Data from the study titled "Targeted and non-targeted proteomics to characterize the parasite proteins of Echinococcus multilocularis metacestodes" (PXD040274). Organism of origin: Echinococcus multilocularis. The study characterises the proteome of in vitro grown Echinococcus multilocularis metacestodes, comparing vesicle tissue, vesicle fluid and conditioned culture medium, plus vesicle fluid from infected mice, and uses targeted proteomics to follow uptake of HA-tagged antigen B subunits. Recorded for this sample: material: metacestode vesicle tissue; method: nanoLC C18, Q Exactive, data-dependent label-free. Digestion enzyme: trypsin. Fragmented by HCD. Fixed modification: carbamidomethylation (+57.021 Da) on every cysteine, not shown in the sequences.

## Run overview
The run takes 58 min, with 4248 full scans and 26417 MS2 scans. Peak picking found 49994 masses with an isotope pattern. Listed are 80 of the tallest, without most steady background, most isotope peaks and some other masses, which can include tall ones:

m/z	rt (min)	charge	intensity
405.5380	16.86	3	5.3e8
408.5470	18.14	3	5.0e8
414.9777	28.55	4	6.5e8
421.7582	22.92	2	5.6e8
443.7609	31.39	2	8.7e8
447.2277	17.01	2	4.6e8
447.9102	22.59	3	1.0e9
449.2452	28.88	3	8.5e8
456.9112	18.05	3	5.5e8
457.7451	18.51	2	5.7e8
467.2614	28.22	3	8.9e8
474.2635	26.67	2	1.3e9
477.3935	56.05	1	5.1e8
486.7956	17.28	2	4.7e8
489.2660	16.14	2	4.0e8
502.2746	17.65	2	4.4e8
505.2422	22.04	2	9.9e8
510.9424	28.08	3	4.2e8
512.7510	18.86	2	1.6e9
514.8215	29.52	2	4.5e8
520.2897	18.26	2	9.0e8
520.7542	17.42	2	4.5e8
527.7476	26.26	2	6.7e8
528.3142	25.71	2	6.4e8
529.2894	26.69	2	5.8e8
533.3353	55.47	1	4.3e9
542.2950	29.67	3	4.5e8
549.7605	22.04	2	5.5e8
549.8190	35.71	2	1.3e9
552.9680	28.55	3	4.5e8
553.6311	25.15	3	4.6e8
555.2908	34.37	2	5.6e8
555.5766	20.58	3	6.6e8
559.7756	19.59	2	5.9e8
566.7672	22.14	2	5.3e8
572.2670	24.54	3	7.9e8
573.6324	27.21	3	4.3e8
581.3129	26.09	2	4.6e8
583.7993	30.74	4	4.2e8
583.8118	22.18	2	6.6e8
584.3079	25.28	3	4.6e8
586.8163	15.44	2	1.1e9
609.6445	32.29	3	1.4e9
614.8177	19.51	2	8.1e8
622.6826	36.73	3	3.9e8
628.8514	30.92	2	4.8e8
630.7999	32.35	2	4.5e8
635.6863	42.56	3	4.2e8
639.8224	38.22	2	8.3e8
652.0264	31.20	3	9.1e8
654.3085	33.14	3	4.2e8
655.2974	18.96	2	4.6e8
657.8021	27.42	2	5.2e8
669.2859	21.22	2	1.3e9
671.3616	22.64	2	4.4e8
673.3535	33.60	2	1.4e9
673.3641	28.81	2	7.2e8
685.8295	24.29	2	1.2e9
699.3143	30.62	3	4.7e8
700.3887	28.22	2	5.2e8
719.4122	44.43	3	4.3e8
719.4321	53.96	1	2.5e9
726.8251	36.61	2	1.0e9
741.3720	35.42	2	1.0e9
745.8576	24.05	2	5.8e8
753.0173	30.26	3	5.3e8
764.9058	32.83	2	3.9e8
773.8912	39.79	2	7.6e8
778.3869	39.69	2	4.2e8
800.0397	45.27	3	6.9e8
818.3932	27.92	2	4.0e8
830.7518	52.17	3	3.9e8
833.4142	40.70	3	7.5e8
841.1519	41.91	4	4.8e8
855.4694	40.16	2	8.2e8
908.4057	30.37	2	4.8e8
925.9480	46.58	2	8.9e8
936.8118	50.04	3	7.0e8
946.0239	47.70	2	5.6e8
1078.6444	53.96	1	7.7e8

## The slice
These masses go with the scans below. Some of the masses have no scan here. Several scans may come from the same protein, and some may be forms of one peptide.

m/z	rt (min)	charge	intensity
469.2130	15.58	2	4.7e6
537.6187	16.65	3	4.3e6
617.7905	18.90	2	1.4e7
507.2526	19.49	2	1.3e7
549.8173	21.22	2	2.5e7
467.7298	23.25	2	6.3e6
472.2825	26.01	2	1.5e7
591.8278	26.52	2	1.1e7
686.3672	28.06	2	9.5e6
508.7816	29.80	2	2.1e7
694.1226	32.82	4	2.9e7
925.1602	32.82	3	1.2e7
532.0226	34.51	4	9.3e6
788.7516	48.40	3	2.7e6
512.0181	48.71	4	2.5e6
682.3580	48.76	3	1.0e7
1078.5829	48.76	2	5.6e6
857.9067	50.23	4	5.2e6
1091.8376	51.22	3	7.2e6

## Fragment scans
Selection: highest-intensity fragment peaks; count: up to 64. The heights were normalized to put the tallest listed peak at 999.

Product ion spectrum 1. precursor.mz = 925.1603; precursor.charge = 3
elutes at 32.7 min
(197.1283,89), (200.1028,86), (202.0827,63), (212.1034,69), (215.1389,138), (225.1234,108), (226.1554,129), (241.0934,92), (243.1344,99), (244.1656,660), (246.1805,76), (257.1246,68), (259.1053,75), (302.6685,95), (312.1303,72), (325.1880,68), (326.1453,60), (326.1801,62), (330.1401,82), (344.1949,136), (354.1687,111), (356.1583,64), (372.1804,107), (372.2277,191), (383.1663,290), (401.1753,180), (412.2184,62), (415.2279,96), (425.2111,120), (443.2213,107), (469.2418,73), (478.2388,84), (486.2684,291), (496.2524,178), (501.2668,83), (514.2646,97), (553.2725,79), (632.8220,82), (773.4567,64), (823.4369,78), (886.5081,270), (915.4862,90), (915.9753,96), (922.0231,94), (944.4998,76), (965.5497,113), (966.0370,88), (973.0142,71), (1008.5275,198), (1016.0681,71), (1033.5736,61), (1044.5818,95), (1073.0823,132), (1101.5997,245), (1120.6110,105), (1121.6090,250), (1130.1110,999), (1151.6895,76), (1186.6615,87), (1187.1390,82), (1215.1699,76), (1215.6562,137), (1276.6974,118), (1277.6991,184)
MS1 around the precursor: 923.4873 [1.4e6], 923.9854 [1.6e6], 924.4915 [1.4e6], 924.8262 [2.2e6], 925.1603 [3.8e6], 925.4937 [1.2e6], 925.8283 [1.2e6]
Top hit: AAGGSGIGGGGTSAPETHRPITLLLEGAPK via the M+1 peak 99%
Source protein: Vesicle-fusing ATPase (EmuJ_000338600, A0A068XVN1)
Interpreted peaks: y2 at 244.1656, y4 at 372.2277, y5 at 501.2668, y11 at 1151.6895, y14^2+ at 773.4567, y16^2+ at 886.5081, y17^2+ at 922.0231, y18^2+ at 965.5497, y19^2+ at 1016.0681, y20^2+ at 1044.5818, y21^2+ at 1073.0823, y22^2+ at 1101.5997, y23^2+ at 1130.1110, y24^2+ at 1186.6615, y25^2+ at 1215.1699, b3 at 200.1028, b4 at 257.1246, b6 at 401.1753, b7 at 514.2646, y2-H2O at 226.1554, y23-NH3^2+ at 1121.6090, b5-H2O at 326.1453, b6-H2O at 383.1663, b7-H2O at 496.2524, b8-H2O at 553.2725, a7 at 486.2684, internal IT-H2O at 197.1283, internal GGS at 202.0827, internal IT at 215.1389, internal LE-H2O at 225.1234, internal LE at 243.1344, internal GGSG at 259.1053

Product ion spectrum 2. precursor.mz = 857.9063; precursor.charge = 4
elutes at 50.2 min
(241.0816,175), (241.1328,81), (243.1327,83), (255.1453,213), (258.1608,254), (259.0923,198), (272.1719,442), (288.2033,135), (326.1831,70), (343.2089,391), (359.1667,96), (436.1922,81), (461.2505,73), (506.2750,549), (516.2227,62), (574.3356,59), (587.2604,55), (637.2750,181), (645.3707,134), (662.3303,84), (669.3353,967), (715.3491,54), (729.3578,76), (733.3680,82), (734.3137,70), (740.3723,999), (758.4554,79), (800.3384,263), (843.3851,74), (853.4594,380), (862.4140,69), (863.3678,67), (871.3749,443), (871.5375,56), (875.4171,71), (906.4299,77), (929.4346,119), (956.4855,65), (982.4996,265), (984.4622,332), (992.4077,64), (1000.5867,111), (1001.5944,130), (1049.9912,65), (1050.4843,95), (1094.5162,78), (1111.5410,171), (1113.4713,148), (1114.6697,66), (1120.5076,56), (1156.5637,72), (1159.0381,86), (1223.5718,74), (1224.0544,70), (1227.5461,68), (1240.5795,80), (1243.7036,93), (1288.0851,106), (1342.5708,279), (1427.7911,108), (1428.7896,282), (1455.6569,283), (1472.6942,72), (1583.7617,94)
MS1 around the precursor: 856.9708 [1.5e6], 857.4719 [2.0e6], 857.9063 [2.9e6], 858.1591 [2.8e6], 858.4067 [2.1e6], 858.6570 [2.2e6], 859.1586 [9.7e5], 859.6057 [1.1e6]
Top hit: RSDFMYALENDIKPMFGTAEEELAYYAPR via the M+1 peak 99%
Source protein: Vesicle-fusing ATPase (EmuJ_000338600, A0A068XVN1)
Interpreted peaks: y2 at 272.1719, y3 at 343.2089, y4 at 506.2750, y5 at 669.3353, y6 at 740.3723, y7 at 853.4594, y8 at 982.4996, y9 at 1111.5410, y10 at 1240.5795, b3 at 359.1667, b5 at 637.2750, b6 at 800.3384, b7 at 871.3749, b7^2+ at 436.1922, b8 at 984.4622, b10 at 1227.5461, b11 at 1342.5708, b12 at 1455.6569, b13 at 1583.7617, b15^2+ at 906.4299, b19^2+ at 1094.5162, b20^2+ at 1159.0381, b21^2+ at 1223.5718, b22^2+ at 1288.0851, y2-NH3 at 255.1453, y3-NH3 at 326.1831, b18-H2O^2+ at 1049.9912, b18-NH3^2+ at 1050.4843, a7 at 843.3851, internal EE-H2O at 241.0816, internal LE at 243.1327, internal EE at 259.0923

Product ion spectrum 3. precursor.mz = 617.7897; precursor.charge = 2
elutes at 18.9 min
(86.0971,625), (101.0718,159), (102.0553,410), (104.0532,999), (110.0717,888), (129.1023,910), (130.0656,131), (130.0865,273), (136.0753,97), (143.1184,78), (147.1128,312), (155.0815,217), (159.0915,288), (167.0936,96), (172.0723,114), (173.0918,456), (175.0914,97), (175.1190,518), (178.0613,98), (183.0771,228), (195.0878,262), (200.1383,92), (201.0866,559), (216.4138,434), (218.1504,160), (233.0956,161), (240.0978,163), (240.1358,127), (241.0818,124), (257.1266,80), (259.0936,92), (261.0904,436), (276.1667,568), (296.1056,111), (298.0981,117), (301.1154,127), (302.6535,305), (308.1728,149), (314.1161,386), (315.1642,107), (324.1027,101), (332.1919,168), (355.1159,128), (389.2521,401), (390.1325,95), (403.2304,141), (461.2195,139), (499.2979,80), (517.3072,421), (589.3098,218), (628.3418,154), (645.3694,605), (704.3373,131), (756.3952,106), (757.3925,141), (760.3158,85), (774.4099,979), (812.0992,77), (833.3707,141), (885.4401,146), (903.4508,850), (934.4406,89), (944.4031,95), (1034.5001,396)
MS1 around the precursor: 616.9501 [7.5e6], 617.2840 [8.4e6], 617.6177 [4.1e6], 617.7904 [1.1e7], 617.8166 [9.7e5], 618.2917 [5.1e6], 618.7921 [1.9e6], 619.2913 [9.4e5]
Top hit: EAMEEQQLTR 99%
Source protein: Vesicle-fusing ATPase (EmuJ_000338600, A0A068XVN1)
Interpreted peaks: y1 at 175.1190, y2 at 276.1667, y3 at 389.2521, y4 at 517.3072, y5 at 645.3694, y6 at 774.4099, y7 at 903.4508, y8 at 1034.5001, b2 at 201.0866, y4-H2O at 499.2979, y5-NH3 at 628.3418, y6-H2O at 756.3952, y6-NH3 at 757.3925, y7-H2O at 885.4401, b2-H2O at 183.0771, b3-H2O at 314.1161, a1 at 102.0553, a2 at 173.0918, internal ME-CO at 233.0956, internal EE-H2O at 241.0818, internal QQ at 257.1266, internal EE at 259.0936, internal ME at 261.0904, internal MEE at 390.1325, imm. L/I at 86.0971, imm. Q at 101.0718, imm. M at 104.0532

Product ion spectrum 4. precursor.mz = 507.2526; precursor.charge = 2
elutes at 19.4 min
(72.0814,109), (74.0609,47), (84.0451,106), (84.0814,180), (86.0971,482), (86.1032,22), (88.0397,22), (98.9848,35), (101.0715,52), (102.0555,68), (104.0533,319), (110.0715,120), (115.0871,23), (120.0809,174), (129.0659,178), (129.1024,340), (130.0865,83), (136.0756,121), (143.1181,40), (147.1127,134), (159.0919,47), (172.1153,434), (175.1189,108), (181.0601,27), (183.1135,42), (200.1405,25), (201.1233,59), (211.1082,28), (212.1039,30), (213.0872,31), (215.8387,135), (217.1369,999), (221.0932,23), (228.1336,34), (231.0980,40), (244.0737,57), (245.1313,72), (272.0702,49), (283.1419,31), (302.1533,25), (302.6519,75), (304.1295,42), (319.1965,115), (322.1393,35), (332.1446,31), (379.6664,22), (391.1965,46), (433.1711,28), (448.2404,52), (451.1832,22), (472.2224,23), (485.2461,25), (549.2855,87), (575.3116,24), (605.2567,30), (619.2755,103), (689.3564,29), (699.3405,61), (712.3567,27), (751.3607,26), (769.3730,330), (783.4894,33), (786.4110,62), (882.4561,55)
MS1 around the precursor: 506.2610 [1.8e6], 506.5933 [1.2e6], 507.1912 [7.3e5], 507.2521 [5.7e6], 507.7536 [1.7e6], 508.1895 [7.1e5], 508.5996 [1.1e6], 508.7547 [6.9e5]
Top hit: MIGYTETAK 99%
Source protein: Vesicle-fusing ATPase (EmuJ_000338600, A0A068XVN1)
Interpreted peaks: y1 at 147.1127, y3 at 319.1965, y4 at 448.2404, y5 at 549.2855, y6 at 712.3567, y7 at 769.3730, y8 at 882.4561, b2 at 245.1313, b3 at 302.1533, y1-H2O at 129.1024, y1-NH3 at 130.0865, y2-H2O at 200.1405, y2-NH3 at 201.1233, y7-H2O at 751.3607, a2 at 217.1369, internal TE-H2O at 213.0872, internal GY at 221.0932, internal TE at 231.0980, internal GYT-H2O at 304.1295, internal GYT at 322.1393, internal TET at 332.1446, internal GYTE at 451.1832, imm. T at 74.0609, imm. E-H2O at 84.0451, imm. K-NH3 at 84.0814, imm. L/I at 86.0971, imm. E at 102.0555, imm. M at 104.0533, imm. Y at 136.0756
Another precursor seems to contribute: LNPNAISER (2+, m/z 507.27): y1 at 175.1189, b2 at 228.1336, y3 at 391.1965, y5 at 575.3116, y6 at 689.3564, y7 at 786.4110

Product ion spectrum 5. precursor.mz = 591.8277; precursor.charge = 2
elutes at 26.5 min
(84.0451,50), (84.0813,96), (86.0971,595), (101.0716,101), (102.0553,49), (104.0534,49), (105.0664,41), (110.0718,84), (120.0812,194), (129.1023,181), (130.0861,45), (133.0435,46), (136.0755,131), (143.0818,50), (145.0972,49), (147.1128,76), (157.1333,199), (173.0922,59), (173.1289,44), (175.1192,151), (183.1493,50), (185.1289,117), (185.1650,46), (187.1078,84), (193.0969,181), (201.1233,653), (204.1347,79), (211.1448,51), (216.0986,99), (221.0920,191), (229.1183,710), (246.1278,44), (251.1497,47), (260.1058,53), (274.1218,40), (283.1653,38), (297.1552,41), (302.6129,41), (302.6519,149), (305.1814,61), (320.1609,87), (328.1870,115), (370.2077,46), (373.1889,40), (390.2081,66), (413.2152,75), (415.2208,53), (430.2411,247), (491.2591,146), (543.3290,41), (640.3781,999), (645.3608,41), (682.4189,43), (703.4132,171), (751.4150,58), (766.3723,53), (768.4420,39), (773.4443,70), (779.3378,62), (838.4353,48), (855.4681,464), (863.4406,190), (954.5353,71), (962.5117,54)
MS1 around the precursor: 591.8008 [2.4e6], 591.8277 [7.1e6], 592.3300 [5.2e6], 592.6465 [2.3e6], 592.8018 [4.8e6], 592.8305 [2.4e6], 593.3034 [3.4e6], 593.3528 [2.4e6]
Top hit: DLVSQPLPTGR 99%
Source protein: Vesicle-fusing ATPase (EmuJ_000338600, A0A068XVN1)
Interpreted peaks: y1 at 175.1192, y4 at 430.2411, y5 at 543.3290, y6 at 640.3781, y7 at 768.4420, y8 at 855.4681, y9 at 954.5353, b2 at 229.1183, b3 at 328.1870, b4 at 415.2208, y4-NH3 at 413.2152, y7-NH3 at 751.4150, y8-NH3 at 838.4353, a2 at 201.1233, internal PL-CO at 183.1493, internal VS at 187.1078, internal PL at 211.1448, internal SQ at 216.0986, imm. Q-NH3 at 84.0451, imm. L/I at 86.0971, imm. Q at 101.0716

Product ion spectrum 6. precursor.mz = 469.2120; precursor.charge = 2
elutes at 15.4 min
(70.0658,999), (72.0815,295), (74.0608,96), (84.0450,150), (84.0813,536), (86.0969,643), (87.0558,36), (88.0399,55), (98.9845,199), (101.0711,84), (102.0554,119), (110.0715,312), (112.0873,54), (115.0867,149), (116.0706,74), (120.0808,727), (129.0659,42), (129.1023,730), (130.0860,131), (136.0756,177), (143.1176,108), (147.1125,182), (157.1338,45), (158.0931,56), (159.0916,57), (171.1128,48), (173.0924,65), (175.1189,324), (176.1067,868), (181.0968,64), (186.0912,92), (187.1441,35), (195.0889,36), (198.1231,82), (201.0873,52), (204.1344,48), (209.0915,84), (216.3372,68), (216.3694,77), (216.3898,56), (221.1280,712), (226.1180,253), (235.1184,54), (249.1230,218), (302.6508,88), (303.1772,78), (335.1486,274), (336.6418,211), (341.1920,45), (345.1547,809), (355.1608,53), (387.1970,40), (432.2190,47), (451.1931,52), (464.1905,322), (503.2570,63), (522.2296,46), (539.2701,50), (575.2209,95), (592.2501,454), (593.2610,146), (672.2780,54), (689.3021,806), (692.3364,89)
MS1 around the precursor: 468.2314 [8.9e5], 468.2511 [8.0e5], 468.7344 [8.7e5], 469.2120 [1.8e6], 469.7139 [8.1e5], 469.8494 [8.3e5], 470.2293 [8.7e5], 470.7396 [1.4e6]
Top hit: FTPQECR 99%
Source protein: Vesicle-fusing ATPase (EmuJ_000338600, A0A068XVN1)
Interpreted peaks: y1 at 175.1189, y2 at 335.1486, y3 at 464.1905, y4 at 592.2501, y5 at 689.3021, y5^2+ at 345.1547, b2 at 249.1230, y1-NH3 at 158.0931, y4-NH3 at 575.2209, y5-NH3 at 672.2780, y5-NH3^2+ at 336.6418, a2 at 221.1280, internal PQ-CO at 198.1231, internal PQ at 226.1180, internal PQE at 355.1608, imm. P at 70.0658, imm. T at 74.0608, imm. E-H2O at 84.0450, imm. Q at 101.0711, imm. E at 102.0554, imm. R-NH3 at 112.0873, imm. F at 120.0808

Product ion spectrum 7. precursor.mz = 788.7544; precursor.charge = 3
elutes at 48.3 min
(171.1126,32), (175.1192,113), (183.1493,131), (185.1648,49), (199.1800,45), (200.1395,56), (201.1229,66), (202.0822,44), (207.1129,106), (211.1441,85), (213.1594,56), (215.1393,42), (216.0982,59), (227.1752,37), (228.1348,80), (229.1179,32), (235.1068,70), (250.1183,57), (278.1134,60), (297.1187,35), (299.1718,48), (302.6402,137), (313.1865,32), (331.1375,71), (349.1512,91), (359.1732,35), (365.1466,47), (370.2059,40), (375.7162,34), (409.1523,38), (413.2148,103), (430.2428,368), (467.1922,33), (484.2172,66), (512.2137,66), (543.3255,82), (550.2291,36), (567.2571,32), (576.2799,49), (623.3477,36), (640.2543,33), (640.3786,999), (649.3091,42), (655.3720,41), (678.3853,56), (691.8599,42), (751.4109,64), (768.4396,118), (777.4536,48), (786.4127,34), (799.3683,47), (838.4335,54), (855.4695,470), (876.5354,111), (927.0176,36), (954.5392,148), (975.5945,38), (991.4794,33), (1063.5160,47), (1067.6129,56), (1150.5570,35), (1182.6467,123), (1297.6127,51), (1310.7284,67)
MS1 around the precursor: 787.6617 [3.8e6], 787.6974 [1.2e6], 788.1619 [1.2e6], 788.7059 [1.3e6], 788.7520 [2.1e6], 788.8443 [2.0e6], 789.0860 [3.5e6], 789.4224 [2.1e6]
Against scan 5, this peptide measures about 1181.60 Da heavier. Recurring here: that scan's y1, y4, y5, y6, y7, y8 and y9.
Top hit: FSNYMVQALKDLVSQPLPTGR 99%
Source protein: Vesicle-fusing ATPase (EmuJ_000338600, A0A068XVN1)
Interpreted peaks: y1 at 175.1192, y4 at 430.2428, y5 at 543.3255, y6 at 640.3786, y7 at 768.4396, y8 at 855.4695, y9 at 954.5392, y10 at 1067.6129, y11 at 1182.6467, y12 at 1310.7284, y17^2+ at 927.0176, b2 at 235.1068, b3 at 349.1512, b4 at 512.2137, b11 at 1297.6127, b11^2+ at 649.3091, y4-NH3 at 413.2148, y6-NH3 at 623.3477, y7-NH3 at 751.4109, y7-H2O^2+ at 375.7162, y8-NH3 at 838.4335, b3-H2O at 331.1375, a2 at 207.1129, a4 at 484.2172, internal PL-CO at 183.1493, internal LV-CO at 185.1648, internal VQ-CO at 200.1395, internal DL-CO at 201.1229, internal SN at 202.0822, internal PL at 211.1441, internal LV at 213.1594, internal SQ at 216.0982, internal VQ at 228.1348, internal DL at 229.1179, internal NY-CO at 250.1183, internal NY at 278.1134, internal VQA at 299.1718, internal QAL at 313.1865, internal MVQ at 359.1732, internal SNY at 365.1466, internal NYM at 409.1523

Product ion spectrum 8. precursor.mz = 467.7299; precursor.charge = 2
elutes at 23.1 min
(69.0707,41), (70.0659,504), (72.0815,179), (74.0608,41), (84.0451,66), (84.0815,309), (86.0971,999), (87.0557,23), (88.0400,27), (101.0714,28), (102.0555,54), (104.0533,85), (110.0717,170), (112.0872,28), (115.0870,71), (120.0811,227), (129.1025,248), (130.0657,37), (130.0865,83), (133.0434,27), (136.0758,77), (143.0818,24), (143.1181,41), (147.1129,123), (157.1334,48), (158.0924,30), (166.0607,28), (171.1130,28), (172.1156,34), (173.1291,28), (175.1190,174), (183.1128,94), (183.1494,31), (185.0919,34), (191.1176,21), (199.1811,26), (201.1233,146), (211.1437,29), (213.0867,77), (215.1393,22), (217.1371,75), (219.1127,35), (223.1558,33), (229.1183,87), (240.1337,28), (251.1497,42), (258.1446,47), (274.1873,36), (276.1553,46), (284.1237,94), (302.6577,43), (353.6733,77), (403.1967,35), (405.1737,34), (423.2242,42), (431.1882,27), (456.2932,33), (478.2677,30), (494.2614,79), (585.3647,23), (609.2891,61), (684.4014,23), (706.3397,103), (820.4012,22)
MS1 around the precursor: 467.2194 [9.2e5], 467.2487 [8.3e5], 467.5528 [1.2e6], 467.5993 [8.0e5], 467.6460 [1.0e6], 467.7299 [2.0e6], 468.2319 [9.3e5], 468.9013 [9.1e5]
Top hit: IDPDAFEK 99%
Source protein: Vesicle-fusing ATPase (EmuJ_000338600, A0A068XVN1)
Interpreted peaks: y1 at 147.1129, y2 at 276.1553, y3 at 423.2242, y4 at 494.2614, y5 at 609.2891, y6 at 706.3397, y6^2+ at 353.6733, b2 at 229.1183, y1-H2O at 129.1025, y1-NH3 at 130.0865, y2-H2O at 258.1446, a2 at 201.1233, internal DP-CO at 185.0919, internal AF-CO at 191.1176, internal DP at 213.0867, internal AF at 219.1127, internal PDA at 284.1237, imm. P at 70.0659, imm. E-H2O at 84.0451, imm. K-NH3 at 84.0815, imm. L/I at 86.0971, imm. D at 88.0400, imm. E at 102.0555, imm. F at 120.0811

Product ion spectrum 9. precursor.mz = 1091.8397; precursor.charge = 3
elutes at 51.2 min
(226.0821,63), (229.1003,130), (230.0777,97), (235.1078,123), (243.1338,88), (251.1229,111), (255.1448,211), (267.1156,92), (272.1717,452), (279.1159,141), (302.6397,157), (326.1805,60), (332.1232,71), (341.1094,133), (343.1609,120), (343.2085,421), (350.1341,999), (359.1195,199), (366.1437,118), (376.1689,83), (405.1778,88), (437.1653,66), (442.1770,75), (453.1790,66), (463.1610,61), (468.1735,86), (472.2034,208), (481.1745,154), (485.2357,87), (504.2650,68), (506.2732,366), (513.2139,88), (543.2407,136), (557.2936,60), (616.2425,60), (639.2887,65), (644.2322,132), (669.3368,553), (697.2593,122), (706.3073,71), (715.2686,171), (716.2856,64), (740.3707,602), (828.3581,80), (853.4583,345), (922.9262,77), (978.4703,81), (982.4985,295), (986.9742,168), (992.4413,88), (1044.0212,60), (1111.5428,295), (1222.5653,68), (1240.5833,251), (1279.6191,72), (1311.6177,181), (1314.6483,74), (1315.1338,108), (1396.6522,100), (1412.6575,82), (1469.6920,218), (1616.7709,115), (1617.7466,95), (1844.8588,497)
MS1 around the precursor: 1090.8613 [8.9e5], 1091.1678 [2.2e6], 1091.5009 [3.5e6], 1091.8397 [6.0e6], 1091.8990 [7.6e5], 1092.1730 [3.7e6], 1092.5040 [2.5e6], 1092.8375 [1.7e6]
Top hit: SDFMYALENDIKPMFGTAEEELAYYAPR via the M+2 peak 60% or SDFMYALEN[+0.9840]DIKPMFGTAEEELAYYAPR via the M+1 peak 40%
The extra dalton could be deamidation or an isotope peak.
Source protein: Vesicle-fusing ATPase (EmuJ_000338600, A0A068XVN1)
Interpreted peaks for the leading candidate: y2 at 272.1717, y3 at 343.2085, y4 at 506.2732, y5 at 669.3368, y6 at 740.3707, y7 at 853.4583, y8 at 982.4985, y9 at 1111.5428, y10 at 1240.5833, y11 at 1311.6177, y12 at 1412.6575, y13 at 1469.6920, y14 at 1616.7709, y16 at 1844.8588, y16^2+ at 922.9262, y17^2+ at 986.9742, y21^2+ at 1222.5653, y23^2+ at 1314.6483, b3 at 350.1341, b4 at 481.1745, b5 at 644.2322, b6 at 715.2686, b7 at 828.3581, y2-NH3 at 255.1448, y3-NH3 at 326.1805, y17-NH3^2+ at 978.4703, b3-H2O at 332.1232, b4-H2O at 463.1610, b6-H2O at 697.2593, a4 at 453.1790, a5 at 616.2425, internal PM at 229.1003, internal ND at 230.0777, internal YA at 235.1078, internal LE at 243.1338, internal FM-CO at 251.1229, internal FM at 279.1159, internal END-H2O at 341.1094, internal NDI at 343.1609, internal END at 359.1195, internal PMF at 376.1689, internal FMY at 442.1770, internal LEND at 472.2034, internal KPMF at 504.2650, internal FMYA at 513.2139

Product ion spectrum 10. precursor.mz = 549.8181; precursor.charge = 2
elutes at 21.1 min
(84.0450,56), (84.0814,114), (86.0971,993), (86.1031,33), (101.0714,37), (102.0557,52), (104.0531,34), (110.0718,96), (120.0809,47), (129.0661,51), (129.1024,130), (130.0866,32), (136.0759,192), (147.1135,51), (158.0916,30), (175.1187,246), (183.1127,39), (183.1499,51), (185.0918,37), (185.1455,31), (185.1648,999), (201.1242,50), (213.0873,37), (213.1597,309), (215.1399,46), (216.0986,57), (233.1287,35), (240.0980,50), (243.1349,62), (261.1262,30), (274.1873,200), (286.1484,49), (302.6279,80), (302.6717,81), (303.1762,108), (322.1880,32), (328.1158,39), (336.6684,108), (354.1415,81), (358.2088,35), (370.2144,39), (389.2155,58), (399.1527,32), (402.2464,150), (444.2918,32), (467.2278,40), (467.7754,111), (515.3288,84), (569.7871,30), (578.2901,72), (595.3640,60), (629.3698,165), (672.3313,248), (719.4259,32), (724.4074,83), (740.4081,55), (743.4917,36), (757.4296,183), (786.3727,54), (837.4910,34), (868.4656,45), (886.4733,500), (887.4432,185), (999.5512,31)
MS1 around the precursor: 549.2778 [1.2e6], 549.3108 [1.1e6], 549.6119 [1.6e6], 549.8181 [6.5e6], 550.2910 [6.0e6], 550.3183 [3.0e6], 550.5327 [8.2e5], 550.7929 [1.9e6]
Top hit: VIEQNLVQR 99%
Source protein: Vesicle-fusing ATPase (EmuJ_000338600, A0A068XVN1)
Interpreted peaks: y1 at 175.1187, y2 at 303.1762, y3 at 402.2464, y4 at 515.3288, y5 at 629.3698, y6 at 757.4296, y7 at 886.4733, y8 at 999.5512, b2 at 213.1597, y1-NH3 at 158.0916, y2-NH3 at 286.1484, y6-NH3 at 740.4081, y7-H2O at 868.4656, a2 at 185.1648, internal IE-CO at 215.1399, internal IE at 243.1349, imm. E-H2O at 84.0450, imm. L/I at 86.0971, imm. Q at 101.0714, imm. E at 102.0557

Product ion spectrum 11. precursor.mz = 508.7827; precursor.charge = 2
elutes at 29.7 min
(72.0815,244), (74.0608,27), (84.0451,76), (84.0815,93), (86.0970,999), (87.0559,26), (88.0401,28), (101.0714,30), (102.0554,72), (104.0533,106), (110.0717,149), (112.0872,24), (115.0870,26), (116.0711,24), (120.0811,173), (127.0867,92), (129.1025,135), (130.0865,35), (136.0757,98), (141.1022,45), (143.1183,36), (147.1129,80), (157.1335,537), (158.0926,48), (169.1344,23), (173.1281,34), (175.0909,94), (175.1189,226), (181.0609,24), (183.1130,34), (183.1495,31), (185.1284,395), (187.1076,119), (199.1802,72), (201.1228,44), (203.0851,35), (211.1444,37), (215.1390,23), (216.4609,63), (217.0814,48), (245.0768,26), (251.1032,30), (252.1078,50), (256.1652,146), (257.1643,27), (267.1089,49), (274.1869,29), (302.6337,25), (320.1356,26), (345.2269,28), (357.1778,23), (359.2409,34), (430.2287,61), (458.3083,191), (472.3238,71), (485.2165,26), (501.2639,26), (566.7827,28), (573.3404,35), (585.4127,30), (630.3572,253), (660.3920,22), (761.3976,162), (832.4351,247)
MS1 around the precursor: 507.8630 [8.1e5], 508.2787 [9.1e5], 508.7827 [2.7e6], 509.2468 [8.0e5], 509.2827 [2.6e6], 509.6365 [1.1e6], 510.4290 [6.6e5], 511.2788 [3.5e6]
Top hit: ALAMGDLAVR 99%
Source protein: Vesicle-fusing ATPase (EmuJ_000338600, A0A068XVN1)
Interpreted peaks: y1 at 175.1189, y2 at 274.1869, y3 at 345.2269, y4 at 458.3083, y5 at 573.3404, y6 at 630.3572, y7 at 761.3976, y8 at 832.4351, b2 at 185.1284, b3 at 256.1652, y1-NH3 at 158.0926, y2-NH3 at 257.1643, a2 at 157.1335, internal AM-CO at 175.0909, internal AM at 203.0851, internal GDLA at 357.1778, imm. V at 72.0815, imm. L/I at 86.0970, imm. D at 88.0401, imm. M at 104.0533, imm. R-NH3 at 112.0872

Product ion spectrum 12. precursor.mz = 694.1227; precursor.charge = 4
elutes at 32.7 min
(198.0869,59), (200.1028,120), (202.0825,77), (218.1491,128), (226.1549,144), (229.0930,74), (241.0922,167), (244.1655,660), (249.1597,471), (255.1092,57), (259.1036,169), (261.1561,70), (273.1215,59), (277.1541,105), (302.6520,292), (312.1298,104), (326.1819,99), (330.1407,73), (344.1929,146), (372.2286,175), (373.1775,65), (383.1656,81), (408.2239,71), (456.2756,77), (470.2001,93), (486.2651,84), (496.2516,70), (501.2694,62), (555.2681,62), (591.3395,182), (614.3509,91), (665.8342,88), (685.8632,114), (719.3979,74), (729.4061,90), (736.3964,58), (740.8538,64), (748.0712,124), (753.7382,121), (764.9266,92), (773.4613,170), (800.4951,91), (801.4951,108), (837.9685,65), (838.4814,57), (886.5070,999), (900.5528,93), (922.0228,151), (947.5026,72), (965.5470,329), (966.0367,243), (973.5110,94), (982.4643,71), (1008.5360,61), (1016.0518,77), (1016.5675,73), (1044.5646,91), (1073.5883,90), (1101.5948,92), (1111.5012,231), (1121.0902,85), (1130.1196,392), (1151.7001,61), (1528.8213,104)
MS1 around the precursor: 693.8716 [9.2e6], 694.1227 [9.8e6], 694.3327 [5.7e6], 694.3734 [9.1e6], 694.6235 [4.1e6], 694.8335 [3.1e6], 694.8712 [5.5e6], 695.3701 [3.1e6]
Top hit: AAGGSGIGGGGTSAPETHRPITLLLEGAPK via the M+1 peak 99%
Source protein: Vesicle-fusing ATPase (EmuJ_000338600, A0A068XVN1)
Interpreted peaks: y2 at 244.1655, y4 at 372.2286, y5 at 501.2694, y6 at 614.3509, y11 at 1151.7001, y14^2+ at 773.4613, y15^2+ at 837.9685, y16^2+ at 886.5070, y16^3+ at 591.3395, y17^2+ at 922.0228, y18^2+ at 965.5470, y19^2+ at 1016.0518, y20^2+ at 1044.5646, y22^2+ at 1101.5948, y23^2+ at 1130.1196, y23^3+ at 753.7382, b3 at 200.1028, y2-H2O at 226.1549, y23-H2O^2+ at 1121.0902, b6-H2O at 383.1656, b7-H2O at 496.2516, internal GGS at 202.0825, internal GGGG at 229.0930, internal GGSG at 259.1036, internal AGGS at 273.1215

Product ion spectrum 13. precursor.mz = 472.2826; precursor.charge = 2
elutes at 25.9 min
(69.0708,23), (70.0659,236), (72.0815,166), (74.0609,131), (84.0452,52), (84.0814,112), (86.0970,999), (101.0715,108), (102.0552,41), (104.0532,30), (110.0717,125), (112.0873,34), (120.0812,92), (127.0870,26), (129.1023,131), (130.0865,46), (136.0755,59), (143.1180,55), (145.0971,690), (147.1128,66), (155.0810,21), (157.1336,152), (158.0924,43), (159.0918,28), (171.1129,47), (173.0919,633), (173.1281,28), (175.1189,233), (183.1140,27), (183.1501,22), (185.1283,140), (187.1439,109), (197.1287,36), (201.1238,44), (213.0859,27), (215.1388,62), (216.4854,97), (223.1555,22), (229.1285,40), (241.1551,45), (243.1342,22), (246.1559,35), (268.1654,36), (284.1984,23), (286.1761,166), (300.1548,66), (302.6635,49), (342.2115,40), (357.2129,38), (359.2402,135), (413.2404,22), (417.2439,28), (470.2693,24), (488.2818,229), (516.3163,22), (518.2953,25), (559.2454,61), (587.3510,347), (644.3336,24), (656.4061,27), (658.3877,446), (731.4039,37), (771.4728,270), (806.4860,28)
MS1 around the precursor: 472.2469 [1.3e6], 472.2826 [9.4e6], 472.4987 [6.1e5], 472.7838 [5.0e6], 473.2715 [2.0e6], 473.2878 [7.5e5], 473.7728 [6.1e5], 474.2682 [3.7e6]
Top hit: TALAVEIAR 99%
Source protein: Vesicle-fusing ATPase (EmuJ_000338600, A0A068XVN1)
Interpreted peaks: y1 at 175.1189, y2 at 246.1559, y3 at 359.2402, y4 at 488.2818, y5 at 587.3510, y6 at 658.3877, y7 at 771.4728, b2 at 173.0919, b3 at 286.1761, b4 at 357.2129, y1-NH3 at 158.0924, y2-NH3 at 229.1285, y3-NH3 at 342.2115, y4-H2O at 470.2693, y8-NH3^2+ at 413.2404, b2-H2O at 155.0810, b3-H2O at 268.1654, a1 at 74.0609, a2 at 145.0971, internal AV-CO at 143.1180, internal AL-CO at 157.1336, internal AV at 171.1129, internal AL at 185.1283, internal EI-CO at 215.1388, internal EI at 243.1342, internal LAV at 284.1984, internal AVE at 300.1548, imm. V at 72.0815, imm. E-H2O at 84.0452, imm. L/I at 86.0970, imm. E at 102.0552, imm. R-NH3 at 112.0873

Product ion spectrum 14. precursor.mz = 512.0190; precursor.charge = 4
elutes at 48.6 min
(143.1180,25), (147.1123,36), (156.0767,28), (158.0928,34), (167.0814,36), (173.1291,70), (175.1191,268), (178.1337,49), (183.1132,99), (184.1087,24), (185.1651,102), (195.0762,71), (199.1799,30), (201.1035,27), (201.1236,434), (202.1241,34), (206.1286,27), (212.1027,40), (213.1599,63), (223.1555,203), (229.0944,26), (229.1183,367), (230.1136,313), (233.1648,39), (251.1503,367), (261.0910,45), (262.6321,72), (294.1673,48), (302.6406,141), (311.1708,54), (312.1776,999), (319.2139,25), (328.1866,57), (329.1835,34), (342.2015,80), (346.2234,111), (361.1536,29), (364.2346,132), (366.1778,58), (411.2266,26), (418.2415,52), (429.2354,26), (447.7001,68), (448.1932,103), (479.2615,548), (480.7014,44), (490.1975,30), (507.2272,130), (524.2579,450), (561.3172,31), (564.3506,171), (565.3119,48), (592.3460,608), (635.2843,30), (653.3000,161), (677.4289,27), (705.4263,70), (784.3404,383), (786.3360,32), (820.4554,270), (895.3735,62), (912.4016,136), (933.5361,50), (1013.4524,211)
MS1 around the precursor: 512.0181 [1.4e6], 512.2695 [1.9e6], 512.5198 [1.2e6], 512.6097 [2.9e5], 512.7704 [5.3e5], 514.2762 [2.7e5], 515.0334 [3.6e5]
Top hit: HLIDLLDLVTQMEPDHR 99%
Source protein: Vesicle-fusing ATPase (EmuJ_000338600, A0A068XVN1)
Interpreted peaks: y1 at 175.1191, y2 at 312.1776, y4 at 524.2579, y4^2+ at 262.6321, y5 at 653.3000, y6 at 784.3404, y7 at 912.4016, y8 at 1013.4524, y8^2+ at 507.2272, b2 at 251.1503, b3 at 364.2346, b4 at 479.2615, b5 at 592.3460, b6 at 705.4263, b7 at 820.4554, b8 at 933.5361, y1-NH3 at 158.0928, y2-H2O at 294.1673, y5-H2O at 635.2843, y7-NH3 at 895.3735, y7-H2O^2+ at 447.7001, y7-NH3^2+ at 448.1932, b3-H2O at 346.2234, a2 at 223.1555, a5 at 564.3506, internal VT-CO at 173.1291, internal VT-H2O at 183.1132, internal LV-CO at 185.1651, internal VT at 201.1236, internal TQ-H2O at 212.1027, internal LV at 213.1599, internal ID at 229.1183, internal TQ at 230.1136, internal ME at 261.0910, internal VTQ-H2O at 311.1708, internal DLV at 328.1866, internal VTQ at 329.1835, internal LID at 342.2015, internal TQM at 361.1536, internal DLVT at 429.2354, internal TQME at 490.1975

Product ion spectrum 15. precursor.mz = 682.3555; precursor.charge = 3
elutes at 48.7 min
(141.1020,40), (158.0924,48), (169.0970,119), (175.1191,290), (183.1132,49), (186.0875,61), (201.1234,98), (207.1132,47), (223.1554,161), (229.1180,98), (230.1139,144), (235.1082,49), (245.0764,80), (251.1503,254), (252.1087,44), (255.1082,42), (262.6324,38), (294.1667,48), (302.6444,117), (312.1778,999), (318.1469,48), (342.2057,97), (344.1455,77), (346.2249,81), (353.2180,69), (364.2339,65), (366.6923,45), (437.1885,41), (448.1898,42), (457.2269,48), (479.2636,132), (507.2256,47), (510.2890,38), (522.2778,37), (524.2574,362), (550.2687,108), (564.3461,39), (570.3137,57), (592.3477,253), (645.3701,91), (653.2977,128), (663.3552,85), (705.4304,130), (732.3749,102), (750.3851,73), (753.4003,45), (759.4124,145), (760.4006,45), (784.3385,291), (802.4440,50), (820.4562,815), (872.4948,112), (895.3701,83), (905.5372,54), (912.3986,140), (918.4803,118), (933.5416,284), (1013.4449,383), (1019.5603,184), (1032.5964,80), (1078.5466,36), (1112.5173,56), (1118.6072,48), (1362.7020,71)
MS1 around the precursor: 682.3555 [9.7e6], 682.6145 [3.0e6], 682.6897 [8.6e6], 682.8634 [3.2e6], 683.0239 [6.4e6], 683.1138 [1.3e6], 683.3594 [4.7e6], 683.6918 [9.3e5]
The same neutral mass as scan 14, in a different charge state and at about the same time. The peaks in common include scan 14's y2, y4, y4^2+, y5, y6, y7, y8 and y8^2+.
Top hit: HLIDLLDLVTQMEPDHR 99%
Source protein: Vesicle-fusing ATPase (EmuJ_000338600, A0A068XVN1)
Interpreted peaks: y1 at 175.1191, y2 at 312.1778, y4 at 524.2574, y4^2+ at 262.6324, y5 at 653.2977, y6 at 784.3385, y7 at 912.3986, y8 at 1013.4449, y8^2+ at 507.2256, y9 at 1112.5173, b2 at 251.1503, b3 at 364.2339, b4 at 479.2636, b5 at 592.3477, b6 at 705.4304, b6^2+ at 353.2180, b7 at 820.4562, b8 at 933.5416, y1-NH3 at 158.0924, y2-H2O at 294.1667, y5-H2O^2+ at 318.1469, y7-NH3 at 895.3701, y7-NH3^2+ at 448.1898, b3-H2O at 346.2249, b7-H2O at 802.4440, a2 at 223.1554, a5 at 564.3461, internal VT-H2O at 183.1132, internal VT at 201.1234, internal ID at 229.1180, internal TQ at 230.1139, internal DLLD at 457.2269

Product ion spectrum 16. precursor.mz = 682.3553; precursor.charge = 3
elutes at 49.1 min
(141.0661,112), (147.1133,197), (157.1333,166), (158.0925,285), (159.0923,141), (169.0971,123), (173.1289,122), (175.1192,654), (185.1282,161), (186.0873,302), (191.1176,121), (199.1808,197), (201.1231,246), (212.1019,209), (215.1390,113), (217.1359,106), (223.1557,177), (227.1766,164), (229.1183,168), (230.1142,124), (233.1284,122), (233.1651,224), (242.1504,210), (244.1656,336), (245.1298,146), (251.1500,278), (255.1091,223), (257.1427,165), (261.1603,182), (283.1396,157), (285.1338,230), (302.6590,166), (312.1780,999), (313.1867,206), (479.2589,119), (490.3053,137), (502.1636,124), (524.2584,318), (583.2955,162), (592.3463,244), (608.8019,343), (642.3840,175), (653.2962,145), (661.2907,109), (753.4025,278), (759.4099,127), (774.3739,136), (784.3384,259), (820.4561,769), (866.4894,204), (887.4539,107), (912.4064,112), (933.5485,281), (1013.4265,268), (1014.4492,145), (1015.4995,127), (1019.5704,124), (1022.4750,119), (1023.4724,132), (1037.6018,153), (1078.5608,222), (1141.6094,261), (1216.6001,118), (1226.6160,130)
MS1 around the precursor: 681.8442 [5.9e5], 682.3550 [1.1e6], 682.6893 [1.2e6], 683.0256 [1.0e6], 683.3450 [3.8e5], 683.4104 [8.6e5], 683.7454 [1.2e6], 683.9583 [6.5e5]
The same precursor as scan 15 and at about the same time. Recurring here: that scan's b7, b8, y1, y2, y4, y5, y6 and y7.
Top hit: HLIDLLDLVTQMEPDHR 99%
Source protein: Vesicle-fusing ATPase (EmuJ_000338600, A0A068XVN1)
Interpreted peaks: y1 at 175.1192, y2 at 312.1780, y4 at 524.2584, y5 at 653.2962, y6 at 784.3384, y7 at 912.4064, b2 at 251.1500, b4 at 479.2589, b5 at 592.3463, b7 at 820.4561, b8 at 933.5485, y1-NH3 at 158.0925, a2 at 223.1557

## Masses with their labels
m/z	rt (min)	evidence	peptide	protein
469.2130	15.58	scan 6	FTPQECR	Vesicle-fusing ATPase (A0A068XVN1)
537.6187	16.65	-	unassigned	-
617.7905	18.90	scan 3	EAMEEQQLTR	Vesicle-fusing ATPase (A0A068XVN1)
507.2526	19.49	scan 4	MIGYTETAK	Vesicle-fusing ATPase (A0A068XVN1)
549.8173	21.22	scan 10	VIEQNLVQR	Vesicle-fusing ATPase (A0A068XVN1)
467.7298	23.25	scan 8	IDPDAFEK	Vesicle-fusing ATPase (A0A068XVN1)
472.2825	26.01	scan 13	TALAVEIAR	Vesicle-fusing ATPase (A0A068XVN1)
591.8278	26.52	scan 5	DLVSQPLPTGR	Vesicle-fusing ATPase (A0A068XVN1)
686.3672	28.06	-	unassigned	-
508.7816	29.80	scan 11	ALAMGDLAVR	Vesicle-fusing ATPase (A0A068XVN1)
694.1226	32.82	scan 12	AAGGSGIGGGGTSAPETHRPITLLLEGAPK via the M+1 peak	Vesicle-fusing ATPase (A0A068XVN1)
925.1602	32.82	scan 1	AAGGSGIGGGGTSAPETHRPITLLLEGAPK via the M+1 peak	Vesicle-fusing ATPase (A0A068XVN1)
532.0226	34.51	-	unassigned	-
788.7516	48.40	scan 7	FSNYMVQALKDLVSQPLPTGR	Vesicle-fusing ATPase (A0A068XVN1)
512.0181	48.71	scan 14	HLIDLLDLVTQMEPDHR	Vesicle-fusing ATPase (A0A068XVN1)
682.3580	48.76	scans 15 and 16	HLIDLLDLVTQMEPDHR	Vesicle-fusing ATPase (A0A068XVN1)
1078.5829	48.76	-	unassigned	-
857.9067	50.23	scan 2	RSDFMYALENDIKPMFGTAEEELAYYAPR via the M+1 peak	Vesicle-fusing ATPase (A0A068XVN1)
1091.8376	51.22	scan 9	SDFMYALENDIKPMFGTAEEELAYYAPR via the M+2 peak (uncertain)	Vesicle-fusing ATPase (A0A068XVN1)

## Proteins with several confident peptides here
- Scans 1, 2, 3, 4, 5, 6, 7, 8, 9, 10, 11, 12, 13, 14, 15 and 16: 13 peptides of Vesicle-fusing ATPase (EmuJ_000338600, A0A068XVN1). These scans cover residues 446-453, 458-486, 498-537, 541-549, 564-572, 609-629, 641-650, 677-692 and 707-723 of its 737 residues.